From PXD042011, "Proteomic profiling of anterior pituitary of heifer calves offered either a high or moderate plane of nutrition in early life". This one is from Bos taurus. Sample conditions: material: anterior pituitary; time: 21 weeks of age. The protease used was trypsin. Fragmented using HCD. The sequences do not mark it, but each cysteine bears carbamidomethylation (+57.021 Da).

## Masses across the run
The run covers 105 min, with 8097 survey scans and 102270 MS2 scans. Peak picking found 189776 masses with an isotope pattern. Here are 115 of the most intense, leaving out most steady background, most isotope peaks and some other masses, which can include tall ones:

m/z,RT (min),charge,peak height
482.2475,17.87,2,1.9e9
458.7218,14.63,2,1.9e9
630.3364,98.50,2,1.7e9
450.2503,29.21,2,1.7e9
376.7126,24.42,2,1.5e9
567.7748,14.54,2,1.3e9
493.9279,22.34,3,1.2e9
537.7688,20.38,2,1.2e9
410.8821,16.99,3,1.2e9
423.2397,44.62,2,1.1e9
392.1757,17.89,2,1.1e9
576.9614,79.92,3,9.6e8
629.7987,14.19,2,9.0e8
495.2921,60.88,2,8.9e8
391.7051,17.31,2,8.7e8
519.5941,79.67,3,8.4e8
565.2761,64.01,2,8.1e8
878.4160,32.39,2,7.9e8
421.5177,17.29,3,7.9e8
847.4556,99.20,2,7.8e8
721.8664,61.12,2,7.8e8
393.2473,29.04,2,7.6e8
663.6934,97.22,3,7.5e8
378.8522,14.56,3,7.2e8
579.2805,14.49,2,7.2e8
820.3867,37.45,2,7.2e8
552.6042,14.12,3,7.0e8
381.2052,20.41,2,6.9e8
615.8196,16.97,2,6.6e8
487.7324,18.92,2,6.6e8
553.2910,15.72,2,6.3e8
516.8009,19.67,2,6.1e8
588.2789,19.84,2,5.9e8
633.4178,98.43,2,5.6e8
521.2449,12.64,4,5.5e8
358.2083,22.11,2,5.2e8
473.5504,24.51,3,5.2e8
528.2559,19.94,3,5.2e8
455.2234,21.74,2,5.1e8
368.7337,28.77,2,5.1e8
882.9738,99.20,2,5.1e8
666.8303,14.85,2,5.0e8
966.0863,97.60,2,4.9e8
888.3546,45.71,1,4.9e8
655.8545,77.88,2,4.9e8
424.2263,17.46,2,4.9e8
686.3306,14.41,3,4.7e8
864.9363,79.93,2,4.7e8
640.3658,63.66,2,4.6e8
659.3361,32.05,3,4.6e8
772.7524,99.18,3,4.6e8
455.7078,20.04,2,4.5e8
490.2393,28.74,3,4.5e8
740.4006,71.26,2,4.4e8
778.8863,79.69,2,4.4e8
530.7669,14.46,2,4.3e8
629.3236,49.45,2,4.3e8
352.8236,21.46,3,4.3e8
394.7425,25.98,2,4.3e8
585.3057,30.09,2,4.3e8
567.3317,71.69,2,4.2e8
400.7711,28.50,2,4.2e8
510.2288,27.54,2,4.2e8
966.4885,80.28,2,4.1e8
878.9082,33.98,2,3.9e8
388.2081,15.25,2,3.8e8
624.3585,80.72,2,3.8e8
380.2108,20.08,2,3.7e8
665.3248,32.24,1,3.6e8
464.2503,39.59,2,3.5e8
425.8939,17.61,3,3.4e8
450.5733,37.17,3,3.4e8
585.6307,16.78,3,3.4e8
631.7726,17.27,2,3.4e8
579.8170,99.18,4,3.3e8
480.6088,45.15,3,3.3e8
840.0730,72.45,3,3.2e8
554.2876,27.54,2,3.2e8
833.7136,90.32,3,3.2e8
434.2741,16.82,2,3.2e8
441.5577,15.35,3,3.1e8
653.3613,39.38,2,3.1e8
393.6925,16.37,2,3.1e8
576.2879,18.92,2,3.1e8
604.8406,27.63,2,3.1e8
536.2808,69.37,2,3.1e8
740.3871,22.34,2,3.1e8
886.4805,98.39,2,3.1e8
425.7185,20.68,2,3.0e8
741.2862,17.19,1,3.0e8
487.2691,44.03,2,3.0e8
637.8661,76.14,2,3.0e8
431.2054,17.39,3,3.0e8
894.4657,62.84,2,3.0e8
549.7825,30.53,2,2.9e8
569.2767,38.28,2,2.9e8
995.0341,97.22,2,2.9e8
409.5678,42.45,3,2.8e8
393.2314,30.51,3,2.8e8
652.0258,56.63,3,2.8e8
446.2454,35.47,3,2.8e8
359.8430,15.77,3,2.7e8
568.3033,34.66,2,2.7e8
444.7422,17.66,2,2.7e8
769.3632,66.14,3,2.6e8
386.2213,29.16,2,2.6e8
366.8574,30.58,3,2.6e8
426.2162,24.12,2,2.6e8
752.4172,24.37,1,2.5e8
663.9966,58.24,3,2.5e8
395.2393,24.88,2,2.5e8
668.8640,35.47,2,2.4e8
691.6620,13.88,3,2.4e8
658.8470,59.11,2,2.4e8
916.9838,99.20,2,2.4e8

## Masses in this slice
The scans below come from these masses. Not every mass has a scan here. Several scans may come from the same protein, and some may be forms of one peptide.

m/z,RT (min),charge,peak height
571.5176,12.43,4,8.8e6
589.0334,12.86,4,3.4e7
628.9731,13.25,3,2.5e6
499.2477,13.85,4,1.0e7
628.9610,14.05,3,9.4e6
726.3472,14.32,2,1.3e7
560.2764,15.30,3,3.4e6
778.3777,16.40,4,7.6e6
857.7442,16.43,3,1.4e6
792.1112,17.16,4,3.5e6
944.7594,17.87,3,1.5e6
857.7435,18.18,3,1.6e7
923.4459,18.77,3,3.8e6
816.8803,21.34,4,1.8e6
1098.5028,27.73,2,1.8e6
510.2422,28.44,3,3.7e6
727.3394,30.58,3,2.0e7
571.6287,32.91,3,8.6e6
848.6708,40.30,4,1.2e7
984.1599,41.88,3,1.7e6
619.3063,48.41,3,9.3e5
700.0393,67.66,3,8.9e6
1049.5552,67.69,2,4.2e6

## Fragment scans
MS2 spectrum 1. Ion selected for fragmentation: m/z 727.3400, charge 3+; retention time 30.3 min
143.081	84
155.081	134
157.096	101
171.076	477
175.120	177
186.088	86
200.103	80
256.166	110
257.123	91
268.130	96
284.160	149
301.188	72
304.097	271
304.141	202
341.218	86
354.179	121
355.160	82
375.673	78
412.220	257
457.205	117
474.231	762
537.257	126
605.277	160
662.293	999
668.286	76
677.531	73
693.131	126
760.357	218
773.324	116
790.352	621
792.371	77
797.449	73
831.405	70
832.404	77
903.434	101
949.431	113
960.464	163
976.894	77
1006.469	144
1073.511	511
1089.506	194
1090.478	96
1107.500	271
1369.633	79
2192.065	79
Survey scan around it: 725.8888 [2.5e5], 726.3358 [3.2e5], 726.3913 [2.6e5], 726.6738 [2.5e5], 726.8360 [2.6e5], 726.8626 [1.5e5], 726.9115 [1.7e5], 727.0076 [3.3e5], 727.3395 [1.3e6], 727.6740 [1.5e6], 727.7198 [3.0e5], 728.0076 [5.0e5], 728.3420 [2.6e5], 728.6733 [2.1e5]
Peptide: GAAGPP(ox)GPP(ox)GSAGTP(ox)GLQGMP(ox)GER
Conf.: 0.65
Close rivals: none of these (0.35)
Marked peaks:
ion	m/z
int. AA	143.081
int. GP	155.081
int. P(ox)G	171.076
y1	175.120
int. QG	186.088
b3	200.103
b4	257.123
int. GPP(ox)	268.130
int. P(ox)GL	284.160
b5	354.179
int. PP(ox)GS	355.160
int. P(ox)GLQ	412.220
y4-NH3	457.205
y4	474.231
y10++	537.257
y5	605.277
y6	662.293
y7-NH3	773.324
y7	790.352
y8	903.434
b12	949.431
y9	960.464
b13	1006.469
y10	1073.511
b14-H2O	1089.506
b14	1107.500

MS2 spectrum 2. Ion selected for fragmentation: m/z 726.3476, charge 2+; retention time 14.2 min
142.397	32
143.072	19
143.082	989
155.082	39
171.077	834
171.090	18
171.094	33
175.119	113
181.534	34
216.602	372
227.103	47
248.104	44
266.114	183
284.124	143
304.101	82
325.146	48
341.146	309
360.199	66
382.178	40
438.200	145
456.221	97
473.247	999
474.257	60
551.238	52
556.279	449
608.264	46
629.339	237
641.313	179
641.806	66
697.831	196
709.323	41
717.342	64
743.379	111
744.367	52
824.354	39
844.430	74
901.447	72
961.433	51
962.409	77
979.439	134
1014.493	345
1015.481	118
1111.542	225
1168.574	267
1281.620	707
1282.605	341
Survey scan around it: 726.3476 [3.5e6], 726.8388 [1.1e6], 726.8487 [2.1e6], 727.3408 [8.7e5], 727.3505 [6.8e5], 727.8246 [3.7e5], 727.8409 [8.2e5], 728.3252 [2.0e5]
Peptide: GP(ox)P(ox)GPP(ox)GTNGVP(ox)GQR
Conf.: 0.90
Marked peaks:
ion	m/z
a2	143.082
int. GP	155.082
b2	171.077
y1	175.119
int. P(ox)P(ox)	227.103
b3-H2O	266.114
b3	284.124
b4	341.146
y3	360.199
b5	438.200
y4-NH3	456.221
y4	473.247
y11++	556.279
b7	608.264
y6	629.339
y13++	641.313
y14++	697.831
b8	709.323
p-H2O++	717.342
y7	743.379
y8	844.430
y9	901.447
b11-H2O	961.433
b11	979.439
y10	1014.493
y11	1111.542
y12	1168.574
y13	1281.620

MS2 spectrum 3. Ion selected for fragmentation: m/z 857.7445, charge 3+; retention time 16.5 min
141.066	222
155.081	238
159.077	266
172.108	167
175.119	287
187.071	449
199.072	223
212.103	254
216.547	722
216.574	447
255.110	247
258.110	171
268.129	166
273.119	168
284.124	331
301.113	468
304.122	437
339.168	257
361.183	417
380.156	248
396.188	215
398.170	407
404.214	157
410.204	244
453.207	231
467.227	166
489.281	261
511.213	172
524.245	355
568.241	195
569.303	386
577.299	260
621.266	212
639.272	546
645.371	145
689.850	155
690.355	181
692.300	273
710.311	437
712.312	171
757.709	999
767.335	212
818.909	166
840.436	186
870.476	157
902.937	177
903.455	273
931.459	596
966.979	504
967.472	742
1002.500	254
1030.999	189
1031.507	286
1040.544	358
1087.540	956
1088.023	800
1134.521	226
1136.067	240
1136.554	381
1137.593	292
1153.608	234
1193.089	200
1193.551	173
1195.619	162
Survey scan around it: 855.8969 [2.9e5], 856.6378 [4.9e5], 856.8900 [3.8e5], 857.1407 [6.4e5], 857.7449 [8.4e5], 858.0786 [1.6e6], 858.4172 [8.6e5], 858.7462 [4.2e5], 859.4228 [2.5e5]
Peptide: GEGGPP(ox)GAAGPAGGSGP(ox)AGPP(ox)GPQGVKGER
Conf.: 0.55
Close rivals: GEGGPP(ox)GAAGPAGGSGPAGP(ox)P(ox)GPQGVKGER (0.15); none of these (0.30)
Marked peaks under the best match:
ion	m/z
int. GP	155.081
a2	159.077
y1	175.119
b2	187.071
int. GGP	212.103
int. SGP(ox)	258.110
int. GPP(ox)	268.129
a4	273.119
b4	301.113
int. PP(ox)GA	339.168
y3	361.183
b5-H2O	380.156
int. P(ox)GPQ	396.188
b5	398.170
int. PP(ox)GAA	410.204
int. P(ox)GPQG	453.207
int. PP(ox)GAAG	467.227
y4	489.281
b6	511.213
b7	568.241
y11++	569.303
b8-H2O	621.266
b8	639.272
y6	645.371
y14++	689.850
y14++ isotope	690.355
b9-H2O	692.300
b9	710.311
b10	767.335
y18++	818.909
y8	870.476
y20++	902.937
y21++	931.459
y22++	966.979
y22++ isotope	967.472
y23++	1002.500
y24++	1030.999
y24++ isotope	1031.507
y10	1040.544
y25++	1087.540
b28++	1134.521
y26++	1136.067
y11	1137.593
y28++	1193.089

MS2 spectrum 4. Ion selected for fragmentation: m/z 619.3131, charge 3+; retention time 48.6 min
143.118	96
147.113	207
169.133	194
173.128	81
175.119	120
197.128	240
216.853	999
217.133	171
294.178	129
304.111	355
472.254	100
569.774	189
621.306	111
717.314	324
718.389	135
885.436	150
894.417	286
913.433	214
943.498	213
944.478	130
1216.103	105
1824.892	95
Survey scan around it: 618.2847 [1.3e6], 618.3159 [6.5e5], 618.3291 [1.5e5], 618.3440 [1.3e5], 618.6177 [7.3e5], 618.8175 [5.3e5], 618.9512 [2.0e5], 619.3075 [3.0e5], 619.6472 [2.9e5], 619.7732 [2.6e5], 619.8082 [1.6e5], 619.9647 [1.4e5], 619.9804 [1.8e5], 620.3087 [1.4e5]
Peptide: RWENMPVPQSLQTNR
Conf.: 0.90
Marked peaks:
ion	m/z
y1	175.119
y8++	472.254
b9++	569.774
b5	717.314
y6	718.389
a7	885.436
b7	913.433
y8	943.498

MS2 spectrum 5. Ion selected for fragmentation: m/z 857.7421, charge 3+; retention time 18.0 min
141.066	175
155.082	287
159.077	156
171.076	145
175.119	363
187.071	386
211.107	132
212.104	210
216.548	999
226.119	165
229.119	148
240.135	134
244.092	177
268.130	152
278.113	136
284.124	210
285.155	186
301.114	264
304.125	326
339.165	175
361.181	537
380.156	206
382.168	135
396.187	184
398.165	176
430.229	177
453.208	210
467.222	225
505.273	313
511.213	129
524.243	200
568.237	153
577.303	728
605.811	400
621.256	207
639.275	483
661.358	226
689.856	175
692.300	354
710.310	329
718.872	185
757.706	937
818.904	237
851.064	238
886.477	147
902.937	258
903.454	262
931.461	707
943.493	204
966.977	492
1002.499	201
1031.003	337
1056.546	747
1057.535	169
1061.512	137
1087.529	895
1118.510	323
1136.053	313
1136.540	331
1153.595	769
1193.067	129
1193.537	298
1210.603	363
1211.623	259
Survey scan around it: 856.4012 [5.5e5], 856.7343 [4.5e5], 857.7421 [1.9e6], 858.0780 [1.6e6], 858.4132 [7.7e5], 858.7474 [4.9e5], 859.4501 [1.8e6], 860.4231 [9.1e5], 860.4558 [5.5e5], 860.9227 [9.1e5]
Peptide: no peptide assigned

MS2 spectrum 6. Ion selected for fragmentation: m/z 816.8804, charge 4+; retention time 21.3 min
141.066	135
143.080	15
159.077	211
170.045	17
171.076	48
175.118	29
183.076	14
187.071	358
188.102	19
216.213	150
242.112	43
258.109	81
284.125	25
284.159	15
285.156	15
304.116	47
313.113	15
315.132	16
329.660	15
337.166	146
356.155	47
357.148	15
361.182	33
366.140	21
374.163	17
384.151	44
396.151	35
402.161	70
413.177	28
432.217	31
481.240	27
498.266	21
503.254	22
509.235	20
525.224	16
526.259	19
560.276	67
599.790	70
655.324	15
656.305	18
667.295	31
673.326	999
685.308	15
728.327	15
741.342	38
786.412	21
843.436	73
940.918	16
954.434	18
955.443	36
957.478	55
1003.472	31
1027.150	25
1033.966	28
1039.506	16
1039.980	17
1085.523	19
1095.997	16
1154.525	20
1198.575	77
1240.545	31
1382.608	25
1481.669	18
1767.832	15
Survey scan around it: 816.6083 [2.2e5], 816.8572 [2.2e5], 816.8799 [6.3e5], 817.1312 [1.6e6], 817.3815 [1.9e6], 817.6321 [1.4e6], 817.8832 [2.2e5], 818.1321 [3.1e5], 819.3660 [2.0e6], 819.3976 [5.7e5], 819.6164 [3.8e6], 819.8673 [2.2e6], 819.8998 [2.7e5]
Peptide: GEAGSP(ox)GIAGPKGEDGKDGSPGEP(ox)GANGLP(ox)GAAGER
Conf.: 0.65
Close rivals: none of these (0.35)
Marked peaks:
ion	m/z
int. AA	143.080
a2	159.077
int. P(ox)G	171.076
y1	175.118
b2	187.071
int. GSP	242.112
b3	258.109
int. PGE	284.125
int. P(ox)GI	284.159
int. NGL	285.156
b4	315.132
y7++	337.166
int. P(ox)GAN	356.155
y3	361.182
a5	374.163
b5-H2O	384.151
b5	402.161
int. P(ox)GANG	413.177
y4	432.217
y5	503.254
int. P(ox)GANGL	526.259
y6	560.276
y13++	599.790
y7-H2O	655.324
y7-NH3	656.305
b8-H2O	667.295
y7	673.326
b8	685.308
y16++	741.342
y8	786.412
y9	843.436
b21++	940.918
y21-H2O++	954.434
y10	957.478
b23++	1033.966
y12	1085.523
b26++	1154.525
y13	1198.575
y16	1481.669

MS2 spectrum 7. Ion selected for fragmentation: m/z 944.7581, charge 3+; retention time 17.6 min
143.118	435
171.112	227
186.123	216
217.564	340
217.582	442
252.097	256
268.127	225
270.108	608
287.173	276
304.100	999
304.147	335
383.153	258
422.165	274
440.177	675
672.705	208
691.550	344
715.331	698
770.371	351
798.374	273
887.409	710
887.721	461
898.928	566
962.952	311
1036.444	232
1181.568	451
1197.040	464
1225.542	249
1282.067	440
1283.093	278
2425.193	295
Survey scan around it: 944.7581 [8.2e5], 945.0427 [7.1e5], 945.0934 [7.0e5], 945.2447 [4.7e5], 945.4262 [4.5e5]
Peptide: DGPP(ox)GPP(ox)GSNGAP(ox)GSP(ox)GISGPKGDSGPP(ox)GER
Conf.: 0.30
Close rivals: none of these (0.70)
Marked peaks:
ion	m/z
int. GI-CO	143.118
int. GI	171.112
int. KG	186.123
b3-H2O	252.097
int. GPP(ox)	268.127
b3	270.108
b4	383.153
b5-H2O	422.165
b5	440.177
y7	715.331
y16++	770.371
y29+++	887.409
y19++	898.928
y21++	962.952
b12	1036.444
y26++	1197.040
y27++	1225.542
y28++	1282.067

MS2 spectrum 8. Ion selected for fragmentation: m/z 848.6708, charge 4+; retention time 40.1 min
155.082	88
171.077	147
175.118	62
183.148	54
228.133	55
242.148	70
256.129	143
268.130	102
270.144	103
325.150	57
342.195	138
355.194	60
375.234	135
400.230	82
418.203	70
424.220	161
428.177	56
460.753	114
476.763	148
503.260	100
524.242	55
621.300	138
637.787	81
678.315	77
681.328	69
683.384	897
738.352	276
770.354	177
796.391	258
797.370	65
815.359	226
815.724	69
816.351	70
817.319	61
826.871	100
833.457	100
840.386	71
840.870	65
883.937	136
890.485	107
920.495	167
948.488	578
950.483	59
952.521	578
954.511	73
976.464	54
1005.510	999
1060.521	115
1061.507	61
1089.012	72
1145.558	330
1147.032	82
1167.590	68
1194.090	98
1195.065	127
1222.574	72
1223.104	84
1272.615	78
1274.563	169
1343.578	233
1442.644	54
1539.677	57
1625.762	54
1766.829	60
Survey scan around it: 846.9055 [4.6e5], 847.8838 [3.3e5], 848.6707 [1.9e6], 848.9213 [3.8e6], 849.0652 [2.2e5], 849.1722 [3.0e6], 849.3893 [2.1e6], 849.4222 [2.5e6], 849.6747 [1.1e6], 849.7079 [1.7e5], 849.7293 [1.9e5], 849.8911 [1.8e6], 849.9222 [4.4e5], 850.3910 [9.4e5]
Peptide: DGPRGPTGPIGPP(ox)GPAGQP(ox)GDKGESGAP(ox)GVP(ox)GIAGPR
Conf.: 0.35
Close rivals: none of these (0.65)
Marked peaks:
ion	m/z
int. GP	155.082
int. P(ox)G	171.077
y1	175.118
int. GIA	242.148
int. GPT	256.129
int. GPP(ox)	268.130
int. P(ox)GV	270.144
int. GPP(ox)G	325.150
y7++	342.195
y4	400.230
b9++	418.203
y10++	476.763
b11++	503.260
int. P(ox)GPAGQ	524.242
b7	681.328
y7	683.384
b8	738.352
y26+++	796.391
y19++	883.937
a10	920.495
b10	948.488
y10	952.521
y21++	976.464
b11	1005.510
y23++	1060.521
y25++	1145.558
y26++	1194.090
b14	1272.615

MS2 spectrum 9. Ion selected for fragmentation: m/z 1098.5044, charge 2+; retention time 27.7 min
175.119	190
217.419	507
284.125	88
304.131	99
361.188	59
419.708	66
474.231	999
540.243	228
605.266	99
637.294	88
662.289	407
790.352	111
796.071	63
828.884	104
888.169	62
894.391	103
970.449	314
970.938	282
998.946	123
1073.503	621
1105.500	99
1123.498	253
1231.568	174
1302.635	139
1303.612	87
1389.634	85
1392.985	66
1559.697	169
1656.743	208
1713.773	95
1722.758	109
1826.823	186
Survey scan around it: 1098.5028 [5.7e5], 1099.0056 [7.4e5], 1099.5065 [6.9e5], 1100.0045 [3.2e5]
Peptide: GAAGP(ox)P(ox)GPP(ox)GSAGTP(ox)GLQGMP(ox)GER
Conf.: 0.75
Close rivals: none of these (0.25)
Marked peaks:
ion	m/z
y1	175.119
int. GP(ox)P(ox)	284.125
y3	361.188
y4	474.231
b7	540.243
y5	605.266
b8	637.294
y6	662.289
y7	790.352
y17++	828.884
b11	894.391
y20++	970.449
y21++	998.946
y10	1073.503
b14-H2O	1105.500
b14	1123.498
y12	1231.568
y13	1302.635
y14	1389.634
y16	1559.697
y17	1656.743
y18	1713.773
b20	1722.758
y19	1826.823

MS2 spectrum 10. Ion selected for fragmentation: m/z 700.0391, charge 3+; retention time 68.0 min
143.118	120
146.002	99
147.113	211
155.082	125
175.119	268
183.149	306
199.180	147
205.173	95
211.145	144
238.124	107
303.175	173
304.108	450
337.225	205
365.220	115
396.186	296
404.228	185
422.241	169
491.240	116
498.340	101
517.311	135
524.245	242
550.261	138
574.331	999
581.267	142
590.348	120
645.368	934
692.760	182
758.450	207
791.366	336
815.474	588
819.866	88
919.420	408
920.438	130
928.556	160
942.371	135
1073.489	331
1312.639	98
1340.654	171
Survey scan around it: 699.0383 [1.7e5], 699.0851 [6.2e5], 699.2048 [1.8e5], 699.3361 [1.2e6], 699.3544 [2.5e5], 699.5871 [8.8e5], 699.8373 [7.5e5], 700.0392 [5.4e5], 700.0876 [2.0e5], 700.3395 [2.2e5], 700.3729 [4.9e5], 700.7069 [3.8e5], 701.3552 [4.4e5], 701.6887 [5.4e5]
Peptide: GAP(ox)GPQGPP(ox)GAPGPLGIAGLTGAR
Conf.: 0.65
Close rivals: none of these (0.35)
Marked peaks:
ion	m/z
int. GP	155.082
y1	175.119
int. PL-CO	183.149
int. PL	211.145
y3	303.175
int. PGPL	365.220
b5	396.186
y4	404.228
int. PGPLG	422.241
y5	517.311
b6	524.245
int. P(ox)GPQGP	550.261
y6	574.331
b7	581.267
y13++	590.348
y7	645.368
y8	758.450
b9	791.366
y9	815.474
b11	919.420
y10	928.556
b13	1073.489
b16	1340.654

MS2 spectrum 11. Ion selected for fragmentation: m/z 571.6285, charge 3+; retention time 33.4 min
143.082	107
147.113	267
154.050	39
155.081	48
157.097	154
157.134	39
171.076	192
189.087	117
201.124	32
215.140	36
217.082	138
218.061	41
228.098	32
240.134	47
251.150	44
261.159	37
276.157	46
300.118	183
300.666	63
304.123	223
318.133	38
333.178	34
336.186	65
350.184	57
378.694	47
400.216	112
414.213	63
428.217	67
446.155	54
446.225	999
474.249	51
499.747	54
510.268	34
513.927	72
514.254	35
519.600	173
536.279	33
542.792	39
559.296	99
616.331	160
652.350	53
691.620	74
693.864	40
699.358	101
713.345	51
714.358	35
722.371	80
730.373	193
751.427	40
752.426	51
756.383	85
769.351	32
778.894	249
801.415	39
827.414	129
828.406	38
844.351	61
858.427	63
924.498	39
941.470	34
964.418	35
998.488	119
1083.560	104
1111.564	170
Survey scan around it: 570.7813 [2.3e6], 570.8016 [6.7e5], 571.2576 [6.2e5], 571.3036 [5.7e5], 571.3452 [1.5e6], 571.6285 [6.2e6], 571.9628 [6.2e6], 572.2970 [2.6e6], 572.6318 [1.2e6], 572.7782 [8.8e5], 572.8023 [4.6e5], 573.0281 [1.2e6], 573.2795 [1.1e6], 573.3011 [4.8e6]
Peptide: GVP(ox)GFRGPAGANGLP(ox)GEK
Conf.: 0.90
Marked peaks:
ion	m/z
int. P(ox)G-CO	143.082
y1	147.113
int. GP	155.081
b2	157.097
int. P(ox)G	171.076
y2	276.157
int. P(ox)GE	300.118
y3	333.178
y4-H2O	428.217
y4	446.225
int. P(ox)GFR	474.249
y16+++	519.600
y6	616.331
y14++	693.864
y7-NH3	713.345
y15++	722.371
y7	730.373
y16++	778.894
y8	801.415
y9	858.427
y12	1083.560

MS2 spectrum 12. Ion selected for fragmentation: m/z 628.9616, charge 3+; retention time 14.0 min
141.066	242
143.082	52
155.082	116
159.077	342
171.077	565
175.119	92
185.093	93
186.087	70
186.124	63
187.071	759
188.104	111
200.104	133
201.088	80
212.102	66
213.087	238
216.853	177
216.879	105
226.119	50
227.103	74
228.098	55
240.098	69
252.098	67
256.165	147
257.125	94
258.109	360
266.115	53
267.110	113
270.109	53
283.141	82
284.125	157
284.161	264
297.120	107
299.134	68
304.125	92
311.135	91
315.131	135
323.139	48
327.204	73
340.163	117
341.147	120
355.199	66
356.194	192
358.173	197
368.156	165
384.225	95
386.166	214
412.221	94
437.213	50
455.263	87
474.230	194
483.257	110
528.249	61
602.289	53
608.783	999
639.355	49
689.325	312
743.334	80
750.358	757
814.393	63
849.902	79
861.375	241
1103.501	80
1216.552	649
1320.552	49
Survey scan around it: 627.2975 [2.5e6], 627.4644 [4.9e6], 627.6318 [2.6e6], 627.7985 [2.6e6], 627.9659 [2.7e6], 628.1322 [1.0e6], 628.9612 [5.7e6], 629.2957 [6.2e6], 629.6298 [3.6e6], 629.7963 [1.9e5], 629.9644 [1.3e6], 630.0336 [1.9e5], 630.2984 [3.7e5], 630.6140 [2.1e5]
Peptide: GEAGAP(ox)GIP(ox)GGKGDSGAP(ox)GER
Conf.: 0.70
Close rivals: none of these (0.30)
Marked peaks:
ion	m/z
int. P(ox)G-CO	143.082
a2	159.077
int. P(ox)G	171.077
y1	175.119
int. AP(ox)	185.093
int. GK	186.124
b2	187.071
int. AGA	200.104
int. EA	201.088
int. P(ox)GG	228.098
b3-H2O	240.098
b3	258.109
int. P(ox)GI	284.161
b4-H2O	297.120
int. GAP(ox)G	299.134
b4	315.131
int. AP(ox)GI	355.199
int. P(ox)GGK	356.194
a5	358.173
b5-H2O	368.156
b5	386.166
y4	474.230
y5-NH3	528.249
y6	602.289
y13++	608.783
y7	689.325
y16++	750.358
y18++	814.393
y19++	849.902
y9	861.375
y12	1103.501
y13	1216.552

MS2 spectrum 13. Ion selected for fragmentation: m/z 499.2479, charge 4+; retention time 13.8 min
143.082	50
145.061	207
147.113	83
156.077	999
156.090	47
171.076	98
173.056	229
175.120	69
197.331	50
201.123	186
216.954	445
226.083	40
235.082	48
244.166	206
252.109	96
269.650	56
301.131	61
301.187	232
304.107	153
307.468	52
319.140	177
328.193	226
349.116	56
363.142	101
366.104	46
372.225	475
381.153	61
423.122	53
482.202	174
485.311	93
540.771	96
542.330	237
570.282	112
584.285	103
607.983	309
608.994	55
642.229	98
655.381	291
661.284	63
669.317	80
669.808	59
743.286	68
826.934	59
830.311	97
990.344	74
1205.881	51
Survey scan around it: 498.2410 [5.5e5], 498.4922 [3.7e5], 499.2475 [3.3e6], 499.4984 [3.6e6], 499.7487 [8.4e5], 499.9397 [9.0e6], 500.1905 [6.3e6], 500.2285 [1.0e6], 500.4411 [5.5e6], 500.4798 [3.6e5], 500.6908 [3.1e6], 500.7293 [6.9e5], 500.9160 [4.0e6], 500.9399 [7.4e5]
Peptide: GDP(ox)GPRGERGEAGSP(ox)GIAGPK
Conf.: 0.30
Close rivals: none of these (0.70)
Marked peaks:
ion	m/z
int. P(ox)G-CO	143.082
a2	145.061
y1	147.113
int. P(ox)G	171.076
b2	173.056
y2	244.166
y3	301.187
y7++	328.193
y4	372.225
y5	485.311
y6	542.330
b19+++	584.285
y19+++	607.983
y7	655.381

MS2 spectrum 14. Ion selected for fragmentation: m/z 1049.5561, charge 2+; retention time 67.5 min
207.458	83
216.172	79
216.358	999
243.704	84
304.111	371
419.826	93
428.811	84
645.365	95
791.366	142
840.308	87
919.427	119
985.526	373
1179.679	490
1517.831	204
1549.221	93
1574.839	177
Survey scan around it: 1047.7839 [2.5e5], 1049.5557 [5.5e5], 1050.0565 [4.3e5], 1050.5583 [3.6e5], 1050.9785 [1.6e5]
Peptide: GAP(ox)GPQGPP(ox)GAPGPLGIAGLTGAR
Conf.: 0.35
Close rivals: none of these (0.65)
Marked peaks:
ion	m/z
y7	645.365
b9	791.366
b11	919.427
y22++	985.526
y13	1179.679
y17	1517.831
y18	1574.839

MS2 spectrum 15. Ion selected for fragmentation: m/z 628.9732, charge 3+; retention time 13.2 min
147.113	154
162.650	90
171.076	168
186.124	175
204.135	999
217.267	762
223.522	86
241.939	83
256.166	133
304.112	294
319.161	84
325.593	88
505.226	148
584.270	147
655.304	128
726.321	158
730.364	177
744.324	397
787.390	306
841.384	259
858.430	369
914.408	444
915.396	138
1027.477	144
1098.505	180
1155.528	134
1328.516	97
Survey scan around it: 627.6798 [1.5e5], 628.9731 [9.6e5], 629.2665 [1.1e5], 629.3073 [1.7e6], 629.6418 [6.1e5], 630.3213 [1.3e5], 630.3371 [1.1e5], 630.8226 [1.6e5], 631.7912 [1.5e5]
Peptide: GERGEAGSP(ox)GIAGPKGEDGK
Conf.: 0.40
Close rivals: none of these (0.60)
Marked peaks:
ion	m/z
y1	147.113
int. P(ox)G	171.076
y2-H2O	186.124
y2	204.135
y3	319.161
y5	505.226
b8-H2O	726.321
y7	730.364
b8	744.324
y8	787.390
b18++	841.384
y9	858.430
b10	914.408
b11	1027.477
b12	1098.505
b13	1155.528

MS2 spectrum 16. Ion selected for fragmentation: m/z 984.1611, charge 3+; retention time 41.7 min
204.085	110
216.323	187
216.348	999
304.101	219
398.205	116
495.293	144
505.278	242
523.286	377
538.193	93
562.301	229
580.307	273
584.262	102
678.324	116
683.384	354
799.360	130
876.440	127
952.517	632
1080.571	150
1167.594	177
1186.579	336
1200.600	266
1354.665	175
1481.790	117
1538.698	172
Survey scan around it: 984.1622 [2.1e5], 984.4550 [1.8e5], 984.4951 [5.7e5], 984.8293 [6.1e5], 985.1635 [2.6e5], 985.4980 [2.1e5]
Peptide: GPTGPIGPP(ox)GPAGQPGDKGESGAP(ox)GVP(ox)GIAGPR
Conf.: 0.25
Close rivals: GPTGPIGPPGPAGQP(ox)GDKGESGAP(ox)GVP(ox)GIAGPR (0.05); none of these (0.70)
Marked peaks under the best match:
ion	m/z
int. PGDK	398.205
a6	495.293
b6-H2O	505.278
b6	523.286
b7-H2O	562.301
b7	580.307
int. PGDKGE	584.262
y7	683.384
y10	952.517
y12	1080.571
y13	1167.594
b14	1200.600
b16	1354.665
y16	1481.790

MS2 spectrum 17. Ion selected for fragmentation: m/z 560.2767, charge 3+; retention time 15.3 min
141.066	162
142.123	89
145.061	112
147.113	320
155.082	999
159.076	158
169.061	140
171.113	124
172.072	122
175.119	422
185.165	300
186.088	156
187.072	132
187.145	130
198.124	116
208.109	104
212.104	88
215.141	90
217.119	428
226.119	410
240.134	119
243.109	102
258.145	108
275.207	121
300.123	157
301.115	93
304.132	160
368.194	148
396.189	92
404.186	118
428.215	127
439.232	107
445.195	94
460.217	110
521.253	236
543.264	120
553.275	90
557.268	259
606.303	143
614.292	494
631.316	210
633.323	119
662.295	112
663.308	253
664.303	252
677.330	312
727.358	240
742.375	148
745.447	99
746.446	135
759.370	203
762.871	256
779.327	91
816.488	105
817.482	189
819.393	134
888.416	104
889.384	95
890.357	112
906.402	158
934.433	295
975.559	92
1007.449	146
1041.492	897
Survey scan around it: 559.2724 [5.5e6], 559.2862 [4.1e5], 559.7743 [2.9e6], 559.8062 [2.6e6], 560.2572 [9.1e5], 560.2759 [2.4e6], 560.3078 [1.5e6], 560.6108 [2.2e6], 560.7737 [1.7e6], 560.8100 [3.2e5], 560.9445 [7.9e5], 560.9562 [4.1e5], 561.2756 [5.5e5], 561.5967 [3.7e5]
Peptide: GPAGANGLP(ox)GEKGPP(ox)GDR
Conf.: 0.70
Close rivals: none of these (0.30)
Marked peaks:
ion	m/z
b2	155.082
y1	175.119
a3	198.124
b3-H2O	208.109
b3	226.119
int. GAN	243.109
int. P(ox)GEK	428.215
y4	460.217
y10++	521.253
b13-NH3++	553.275
y5	557.268
y12++	606.303
y6	614.292
y15++	727.358
y7	742.375
y16++	762.871
y10	1041.492

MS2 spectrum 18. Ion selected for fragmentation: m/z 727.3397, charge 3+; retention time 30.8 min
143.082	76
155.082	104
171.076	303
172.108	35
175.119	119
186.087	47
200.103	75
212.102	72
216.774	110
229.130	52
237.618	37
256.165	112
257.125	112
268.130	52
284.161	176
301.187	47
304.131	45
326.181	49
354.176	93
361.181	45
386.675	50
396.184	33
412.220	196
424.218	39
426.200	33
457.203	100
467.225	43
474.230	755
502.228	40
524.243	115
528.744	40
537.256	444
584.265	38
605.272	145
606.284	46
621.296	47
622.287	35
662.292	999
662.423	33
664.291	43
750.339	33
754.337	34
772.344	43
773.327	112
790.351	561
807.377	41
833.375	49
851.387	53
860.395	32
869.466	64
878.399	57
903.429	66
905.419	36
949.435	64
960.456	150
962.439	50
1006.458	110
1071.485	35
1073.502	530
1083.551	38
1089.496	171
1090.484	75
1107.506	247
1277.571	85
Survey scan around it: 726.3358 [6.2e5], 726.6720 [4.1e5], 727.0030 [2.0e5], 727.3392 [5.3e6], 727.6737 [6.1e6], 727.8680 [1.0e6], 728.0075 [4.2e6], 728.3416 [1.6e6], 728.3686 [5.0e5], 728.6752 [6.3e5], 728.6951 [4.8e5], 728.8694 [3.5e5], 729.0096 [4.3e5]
Peptide: GAAGPP(ox)GPP(ox)GSAGTP(ox)GLQGMP(ox)GER
Conf.: 0.70
Close rivals: none of these (0.30)
Marked peaks:
ion	m/z
int. AA	143.082
int. GP	155.082
int. P(ox)G	171.076
a3	172.108
y1	175.119
int. QG	186.087
b3	200.103
a4	229.130
y4++	237.618
b4	257.125
int. GPP(ox)	268.130
int. P(ox)GL	284.161
a5	326.181
b5	354.176
y3	361.181
y7-H2O++	386.675
int. P(ox)GLQ	412.220
int. PP(ox)GSA	426.200
y4-NH3	457.203
b6	467.225
y4	474.230
b7	524.243
y10-NH3++	528.744
y10++	537.256
y5	605.272
b8	621.296
y6	662.292
y7-H2O	772.344
y7-NH3	773.327
y7	790.351
b11-H2O	860.395
b11	878.399
y8	903.429
b12	949.435
y9	960.456
y20++	962.439
b13	1006.458
y10	1073.502
b14-H2O	1089.496
b14	1107.506
b16	1277.571

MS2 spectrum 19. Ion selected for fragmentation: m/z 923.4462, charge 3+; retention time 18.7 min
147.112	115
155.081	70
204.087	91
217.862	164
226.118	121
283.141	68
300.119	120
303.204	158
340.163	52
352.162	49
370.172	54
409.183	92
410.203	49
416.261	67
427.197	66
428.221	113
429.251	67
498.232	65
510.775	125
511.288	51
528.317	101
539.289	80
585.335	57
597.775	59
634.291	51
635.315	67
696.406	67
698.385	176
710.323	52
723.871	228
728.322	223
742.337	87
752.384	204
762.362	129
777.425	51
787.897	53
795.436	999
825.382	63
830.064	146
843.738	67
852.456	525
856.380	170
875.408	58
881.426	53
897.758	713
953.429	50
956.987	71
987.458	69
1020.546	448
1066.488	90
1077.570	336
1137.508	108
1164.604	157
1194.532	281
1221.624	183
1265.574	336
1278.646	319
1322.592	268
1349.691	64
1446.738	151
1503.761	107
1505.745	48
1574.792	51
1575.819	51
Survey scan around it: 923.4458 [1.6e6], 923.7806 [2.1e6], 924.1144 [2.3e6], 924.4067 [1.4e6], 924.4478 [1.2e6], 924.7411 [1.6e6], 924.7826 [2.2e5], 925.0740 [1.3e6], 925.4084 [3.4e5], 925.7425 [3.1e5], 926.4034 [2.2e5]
Peptide: GAP(ox)GEKGEGGPP(ox)GAAGPAGGSGPAGPP(ox)GPQGVK
Conf.: 0.30
Close rivals: none of these (0.70)
Marked peaks:
ion	m/z
y1	147.112
int. GP	155.081
int. PQ	226.118
int. GPQ	283.141
int. P(ox)GE	300.119
y3	303.204
int. GPQG	340.163
int. P(ox)GAAG	370.172
int. PP(ox)GAA	410.203
int. PAGGSG	427.197
y11++	510.775
y5-NH3	511.288
y5	528.317
y12++	539.289
y6	585.335
b14++	597.775
y7	698.385
b17++	710.323
y17++	723.871
b8	742.337
y18++	752.384
y19++	787.897
y8	795.436
y9	852.456
b10	856.380
b11	953.429
y23++	956.987
b25++	987.458
y11	1020.546
b12	1066.488
y12	1077.570
y13	1164.604
b14	1194.532
y14	1221.624
b15	1265.574
y15	1278.646
b16	1322.592
y16	1349.691
y17	1446.738
y18	1503.761
y19	1574.792

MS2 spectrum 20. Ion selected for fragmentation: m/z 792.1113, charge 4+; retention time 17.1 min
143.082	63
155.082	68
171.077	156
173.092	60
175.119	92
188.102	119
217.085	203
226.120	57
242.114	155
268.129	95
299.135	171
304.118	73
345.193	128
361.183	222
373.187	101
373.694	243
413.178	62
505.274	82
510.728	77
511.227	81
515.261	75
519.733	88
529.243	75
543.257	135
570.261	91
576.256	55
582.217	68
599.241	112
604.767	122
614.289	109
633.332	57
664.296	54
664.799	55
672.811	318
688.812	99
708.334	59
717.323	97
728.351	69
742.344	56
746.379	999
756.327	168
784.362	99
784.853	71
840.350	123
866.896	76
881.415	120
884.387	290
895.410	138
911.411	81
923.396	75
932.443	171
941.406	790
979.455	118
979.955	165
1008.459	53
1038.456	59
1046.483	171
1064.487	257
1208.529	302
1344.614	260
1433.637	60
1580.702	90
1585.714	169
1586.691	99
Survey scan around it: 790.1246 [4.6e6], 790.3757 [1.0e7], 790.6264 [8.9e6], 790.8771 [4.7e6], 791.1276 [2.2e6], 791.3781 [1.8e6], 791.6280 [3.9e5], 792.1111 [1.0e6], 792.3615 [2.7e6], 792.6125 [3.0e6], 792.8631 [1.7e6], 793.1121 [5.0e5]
Peptide: no reliable match

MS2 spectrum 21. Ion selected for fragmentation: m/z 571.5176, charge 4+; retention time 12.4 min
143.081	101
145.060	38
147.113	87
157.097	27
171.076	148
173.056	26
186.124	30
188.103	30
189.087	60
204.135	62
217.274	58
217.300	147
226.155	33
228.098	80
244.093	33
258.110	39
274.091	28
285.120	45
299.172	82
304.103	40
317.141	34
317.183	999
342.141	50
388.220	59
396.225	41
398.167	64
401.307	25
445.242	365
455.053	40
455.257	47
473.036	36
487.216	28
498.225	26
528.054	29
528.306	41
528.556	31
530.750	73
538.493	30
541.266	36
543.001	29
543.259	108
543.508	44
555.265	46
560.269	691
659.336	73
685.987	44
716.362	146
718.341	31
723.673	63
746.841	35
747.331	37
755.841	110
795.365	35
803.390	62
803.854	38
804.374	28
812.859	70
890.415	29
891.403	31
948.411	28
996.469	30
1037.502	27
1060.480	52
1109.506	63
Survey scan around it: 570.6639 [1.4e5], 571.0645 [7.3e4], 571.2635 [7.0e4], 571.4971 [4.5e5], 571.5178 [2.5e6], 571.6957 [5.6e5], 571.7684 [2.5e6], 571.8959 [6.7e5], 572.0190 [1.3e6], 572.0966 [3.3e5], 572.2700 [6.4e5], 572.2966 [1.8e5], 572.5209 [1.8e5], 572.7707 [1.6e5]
Peptide: GGP(ox)GGP(ox)GPKGDKGEP(ox)GSSGVDGAP(ox)GK
Conf.: 0.65
Close rivals: none of these (0.35)
Marked peaks:
ion	m/z
int. GP(ox)-CO	143.081
int. GS	145.060
y1	147.113
int. GV	157.097
int. GP(ox)	171.076
int. GD	173.056
y2-H2O	186.124
y2	204.135
int. PK	226.155
b3	228.098
int. DGA	244.093
int. P(ox)GS	258.110
b4	285.120
y3-H2O	299.172
y3	317.183
b5	342.141
y4	388.220
int. P(ox)GPK	396.225
int. P(ox)GGP(ox)G	398.167
y5	445.242
y12++	530.750
y6	560.269
y7	659.336
y23+++	685.987
y8	716.362
y24+++	723.673
y9	803.390
b19-H2O++	803.854
b19++	812.859
y10	890.415
b11-H2O	891.403
b22++	948.411
b12	1037.502
y12	1060.480

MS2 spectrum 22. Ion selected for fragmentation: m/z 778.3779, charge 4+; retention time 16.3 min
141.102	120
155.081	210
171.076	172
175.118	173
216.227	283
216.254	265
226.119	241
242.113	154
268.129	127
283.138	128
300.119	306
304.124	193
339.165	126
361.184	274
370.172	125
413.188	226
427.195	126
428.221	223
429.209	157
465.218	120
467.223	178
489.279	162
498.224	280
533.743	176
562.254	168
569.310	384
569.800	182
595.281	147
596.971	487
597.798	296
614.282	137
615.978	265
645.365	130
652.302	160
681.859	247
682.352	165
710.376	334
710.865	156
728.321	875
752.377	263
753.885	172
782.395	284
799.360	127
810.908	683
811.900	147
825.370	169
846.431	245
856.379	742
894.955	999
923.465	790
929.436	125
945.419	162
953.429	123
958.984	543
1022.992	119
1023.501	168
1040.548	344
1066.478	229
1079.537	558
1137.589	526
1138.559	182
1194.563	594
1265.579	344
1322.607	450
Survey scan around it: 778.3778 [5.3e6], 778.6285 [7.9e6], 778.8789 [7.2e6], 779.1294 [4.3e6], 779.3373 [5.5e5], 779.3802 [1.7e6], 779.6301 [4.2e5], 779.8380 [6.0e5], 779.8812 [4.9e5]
Peptide: GAP(ox)GEKGEGGPP(ox)GAAGPAGGSGPAGPP(ox)GPQGVKGER
Conf.: 0.60
Close rivals: none of these (0.40)
Marked peaks:
ion	m/z
int. GP	155.081
int. P(ox)G	171.076
y1	175.118
int. PQ	226.119
b3	242.113
int. GPP(ox)	268.129
int. GPQ	283.138
int. P(ox)GE	300.119
int. PP(ox)GA	339.165
y3	361.184
int. P(ox)GAAG	370.172
int. PAGGSG	427.195
int. PP(ox)GAAG	467.223
y4	489.279
b12++	533.743
b13++	562.254
y11++	569.310
b7-H2O	595.281
y20+++	596.971
int. P(ox)GEKGE	614.282
y21+++	615.978
y6	645.365
y14++	681.859
y24+++	682.352
y15++	710.376
y26+++	752.377
y16++	753.885
y17++	782.395
b9	799.360
y18++	810.908
y19++	846.431
b10	856.379
y20++	894.955
y21++	923.465
b11	953.429
y22++	958.984
y10	1040.548
b12	1066.478
y25++	1079.537
y11	1137.589
b15	1265.579
b16	1322.607

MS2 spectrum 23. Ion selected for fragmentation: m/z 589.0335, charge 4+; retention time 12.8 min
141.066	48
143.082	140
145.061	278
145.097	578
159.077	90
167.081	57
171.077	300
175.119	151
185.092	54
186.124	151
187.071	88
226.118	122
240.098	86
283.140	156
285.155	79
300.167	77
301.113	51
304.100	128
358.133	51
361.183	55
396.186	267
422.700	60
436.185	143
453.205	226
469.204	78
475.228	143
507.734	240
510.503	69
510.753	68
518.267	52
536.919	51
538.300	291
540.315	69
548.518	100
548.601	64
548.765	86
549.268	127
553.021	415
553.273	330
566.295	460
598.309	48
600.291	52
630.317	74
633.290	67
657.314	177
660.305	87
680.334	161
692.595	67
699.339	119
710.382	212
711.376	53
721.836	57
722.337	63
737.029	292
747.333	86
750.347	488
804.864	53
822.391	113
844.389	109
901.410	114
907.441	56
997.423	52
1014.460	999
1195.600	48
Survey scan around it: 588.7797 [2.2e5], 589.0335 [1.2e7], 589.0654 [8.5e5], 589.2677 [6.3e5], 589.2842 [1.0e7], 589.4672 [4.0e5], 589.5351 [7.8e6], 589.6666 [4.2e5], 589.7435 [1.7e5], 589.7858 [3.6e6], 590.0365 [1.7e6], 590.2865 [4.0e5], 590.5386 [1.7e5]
Peptide: GSP(ox)GP(ox)QGIKGENGKP(ox)GPSGQNGER
Conf.: 0.30
Close rivals: none of these (0.70)
Marked peaks:
ion	m/z
b2	145.061
y1	175.119
b3-H2O	240.098
int. NGK	300.167
int. GEN	301.113
int. GENG	358.133
y3	361.183
y8++	422.700
int. P(ox)GP(ox)QG	469.204
y4	475.228
y10++	507.734
int. P(ox)QGIK	540.315
y22++++	553.021
y22++++ isotope	553.273
y12++	600.291
y13++	657.314
y6	660.305
y20+++	680.334
y21+++	699.339
y14++	721.836
y14++ isotope	722.337
y22+++	737.029
y7	747.333
y15++	750.347
y8	844.389
y9	901.410
y10-NH3	997.423
y10	1014.460

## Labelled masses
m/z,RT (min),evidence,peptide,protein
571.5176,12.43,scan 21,GGP(ox)GGP(ox)GPKGDKGEP(ox)GSSGVDGAP(ox)GK (uncertain),"COL3A1, if the peptide is right"
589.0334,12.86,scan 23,GSP(ox)GP(ox)QGIKGENGKP(ox)GPSGQNGER (only a guess),"COL3A1, if the peptide is right"
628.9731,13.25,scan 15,GERGEAGSP(ox)GIAGPKGEDGK (only a guess),"COL3A1, if the peptide is right"
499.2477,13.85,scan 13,GDP(ox)GPRGERGEAGSP(ox)GIAGPK (only a guess),"COL3A1, if the peptide is right"
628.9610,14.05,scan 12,GEAGAP(ox)GIP(ox)GGKGDSGAP(ox)GER (uncertain),"COL3A1, if the peptide is right"
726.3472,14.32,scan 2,GP(ox)P(ox)GPP(ox)GTNGVP(ox)GQR,COL3A1
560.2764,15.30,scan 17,GPAGANGLP(ox)GEKGPP(ox)GDR (uncertain),"COL3A1, if the peptide is right"
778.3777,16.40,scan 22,GAP(ox)GEKGEGGPP(ox)GAAGPAGGSGPAGPP(ox)GPQGVKGER (uncertain),"COL3A1, if the peptide is right"
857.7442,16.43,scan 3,GEGGPP(ox)GAAGPAGGSGP(ox)AGPP(ox)GPQGVKGER (uncertain),"COL3A1, if the peptide is right"
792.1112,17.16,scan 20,unknown,-
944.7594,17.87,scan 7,DGPP(ox)GPP(ox)GSNGAP(ox)GSP(ox)GISGPKGDSGPP(ox)GER (only a guess),"COL3A1, if the peptide is right"
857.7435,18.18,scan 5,unknown,-
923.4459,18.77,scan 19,GAP(ox)GEKGEGGPP(ox)GAAGPAGGSGPAGPP(ox)GPQGVK (only a guess),"COL3A1, if the peptide is right"
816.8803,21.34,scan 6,GEAGSP(ox)GIAGPKGEDGKDGSPGEP(ox)GANGLP(ox)GAAGER (uncertain),"COL3A1, if the peptide is right"
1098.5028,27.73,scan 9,GAAGP(ox)P(ox)GPP(ox)GSAGTP(ox)GLQGMP(ox)GER (uncertain),"COL3A1, if the peptide is right"
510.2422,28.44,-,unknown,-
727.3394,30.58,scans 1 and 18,GAAGPP(ox)GPP(ox)GSAGTP(ox)GLQGMP(ox)GER (uncertain),"COL3A1, if the peptide is right"
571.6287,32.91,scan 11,GVP(ox)GFRGPAGANGLP(ox)GEK,COL3A1
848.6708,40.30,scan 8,DGPRGPTGPIGPP(ox)GPAGQP(ox)GDKGESGAP(ox)GVP(ox)GIAGPR (only a guess),"COL3A1, if the peptide is right"
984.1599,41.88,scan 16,GPTGPIGPP(ox)GPAGQPGDKGESGAP(ox)GVP(ox)GIAGPR (only a guess),"COL3A1, if the peptide is right"
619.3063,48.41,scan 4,RWENMPVPQSLQTNR,VPS36
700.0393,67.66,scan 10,GAP(ox)GPQGPP(ox)GAPGPLGIAGLTGAR (uncertain),"COL3A1, if the peptide is right"
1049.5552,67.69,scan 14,GAP(ox)GPQGPP(ox)GAPGPLGIAGLTGAR (only a guess),"COL3A1, if the peptide is right"

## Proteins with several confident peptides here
- Scans 2 and 11: 2 peptides of Collagen alpha-1(III) chain (COL3A1, P04258). These scans cover residues 258-272 and 330-347 of its 1049 residues. Scans 1, 3, 6, 7, 8, 9, 10, 12, 13, 14, 15, 16, 17, 18, 19, 21, 22 and 23 may belong here too.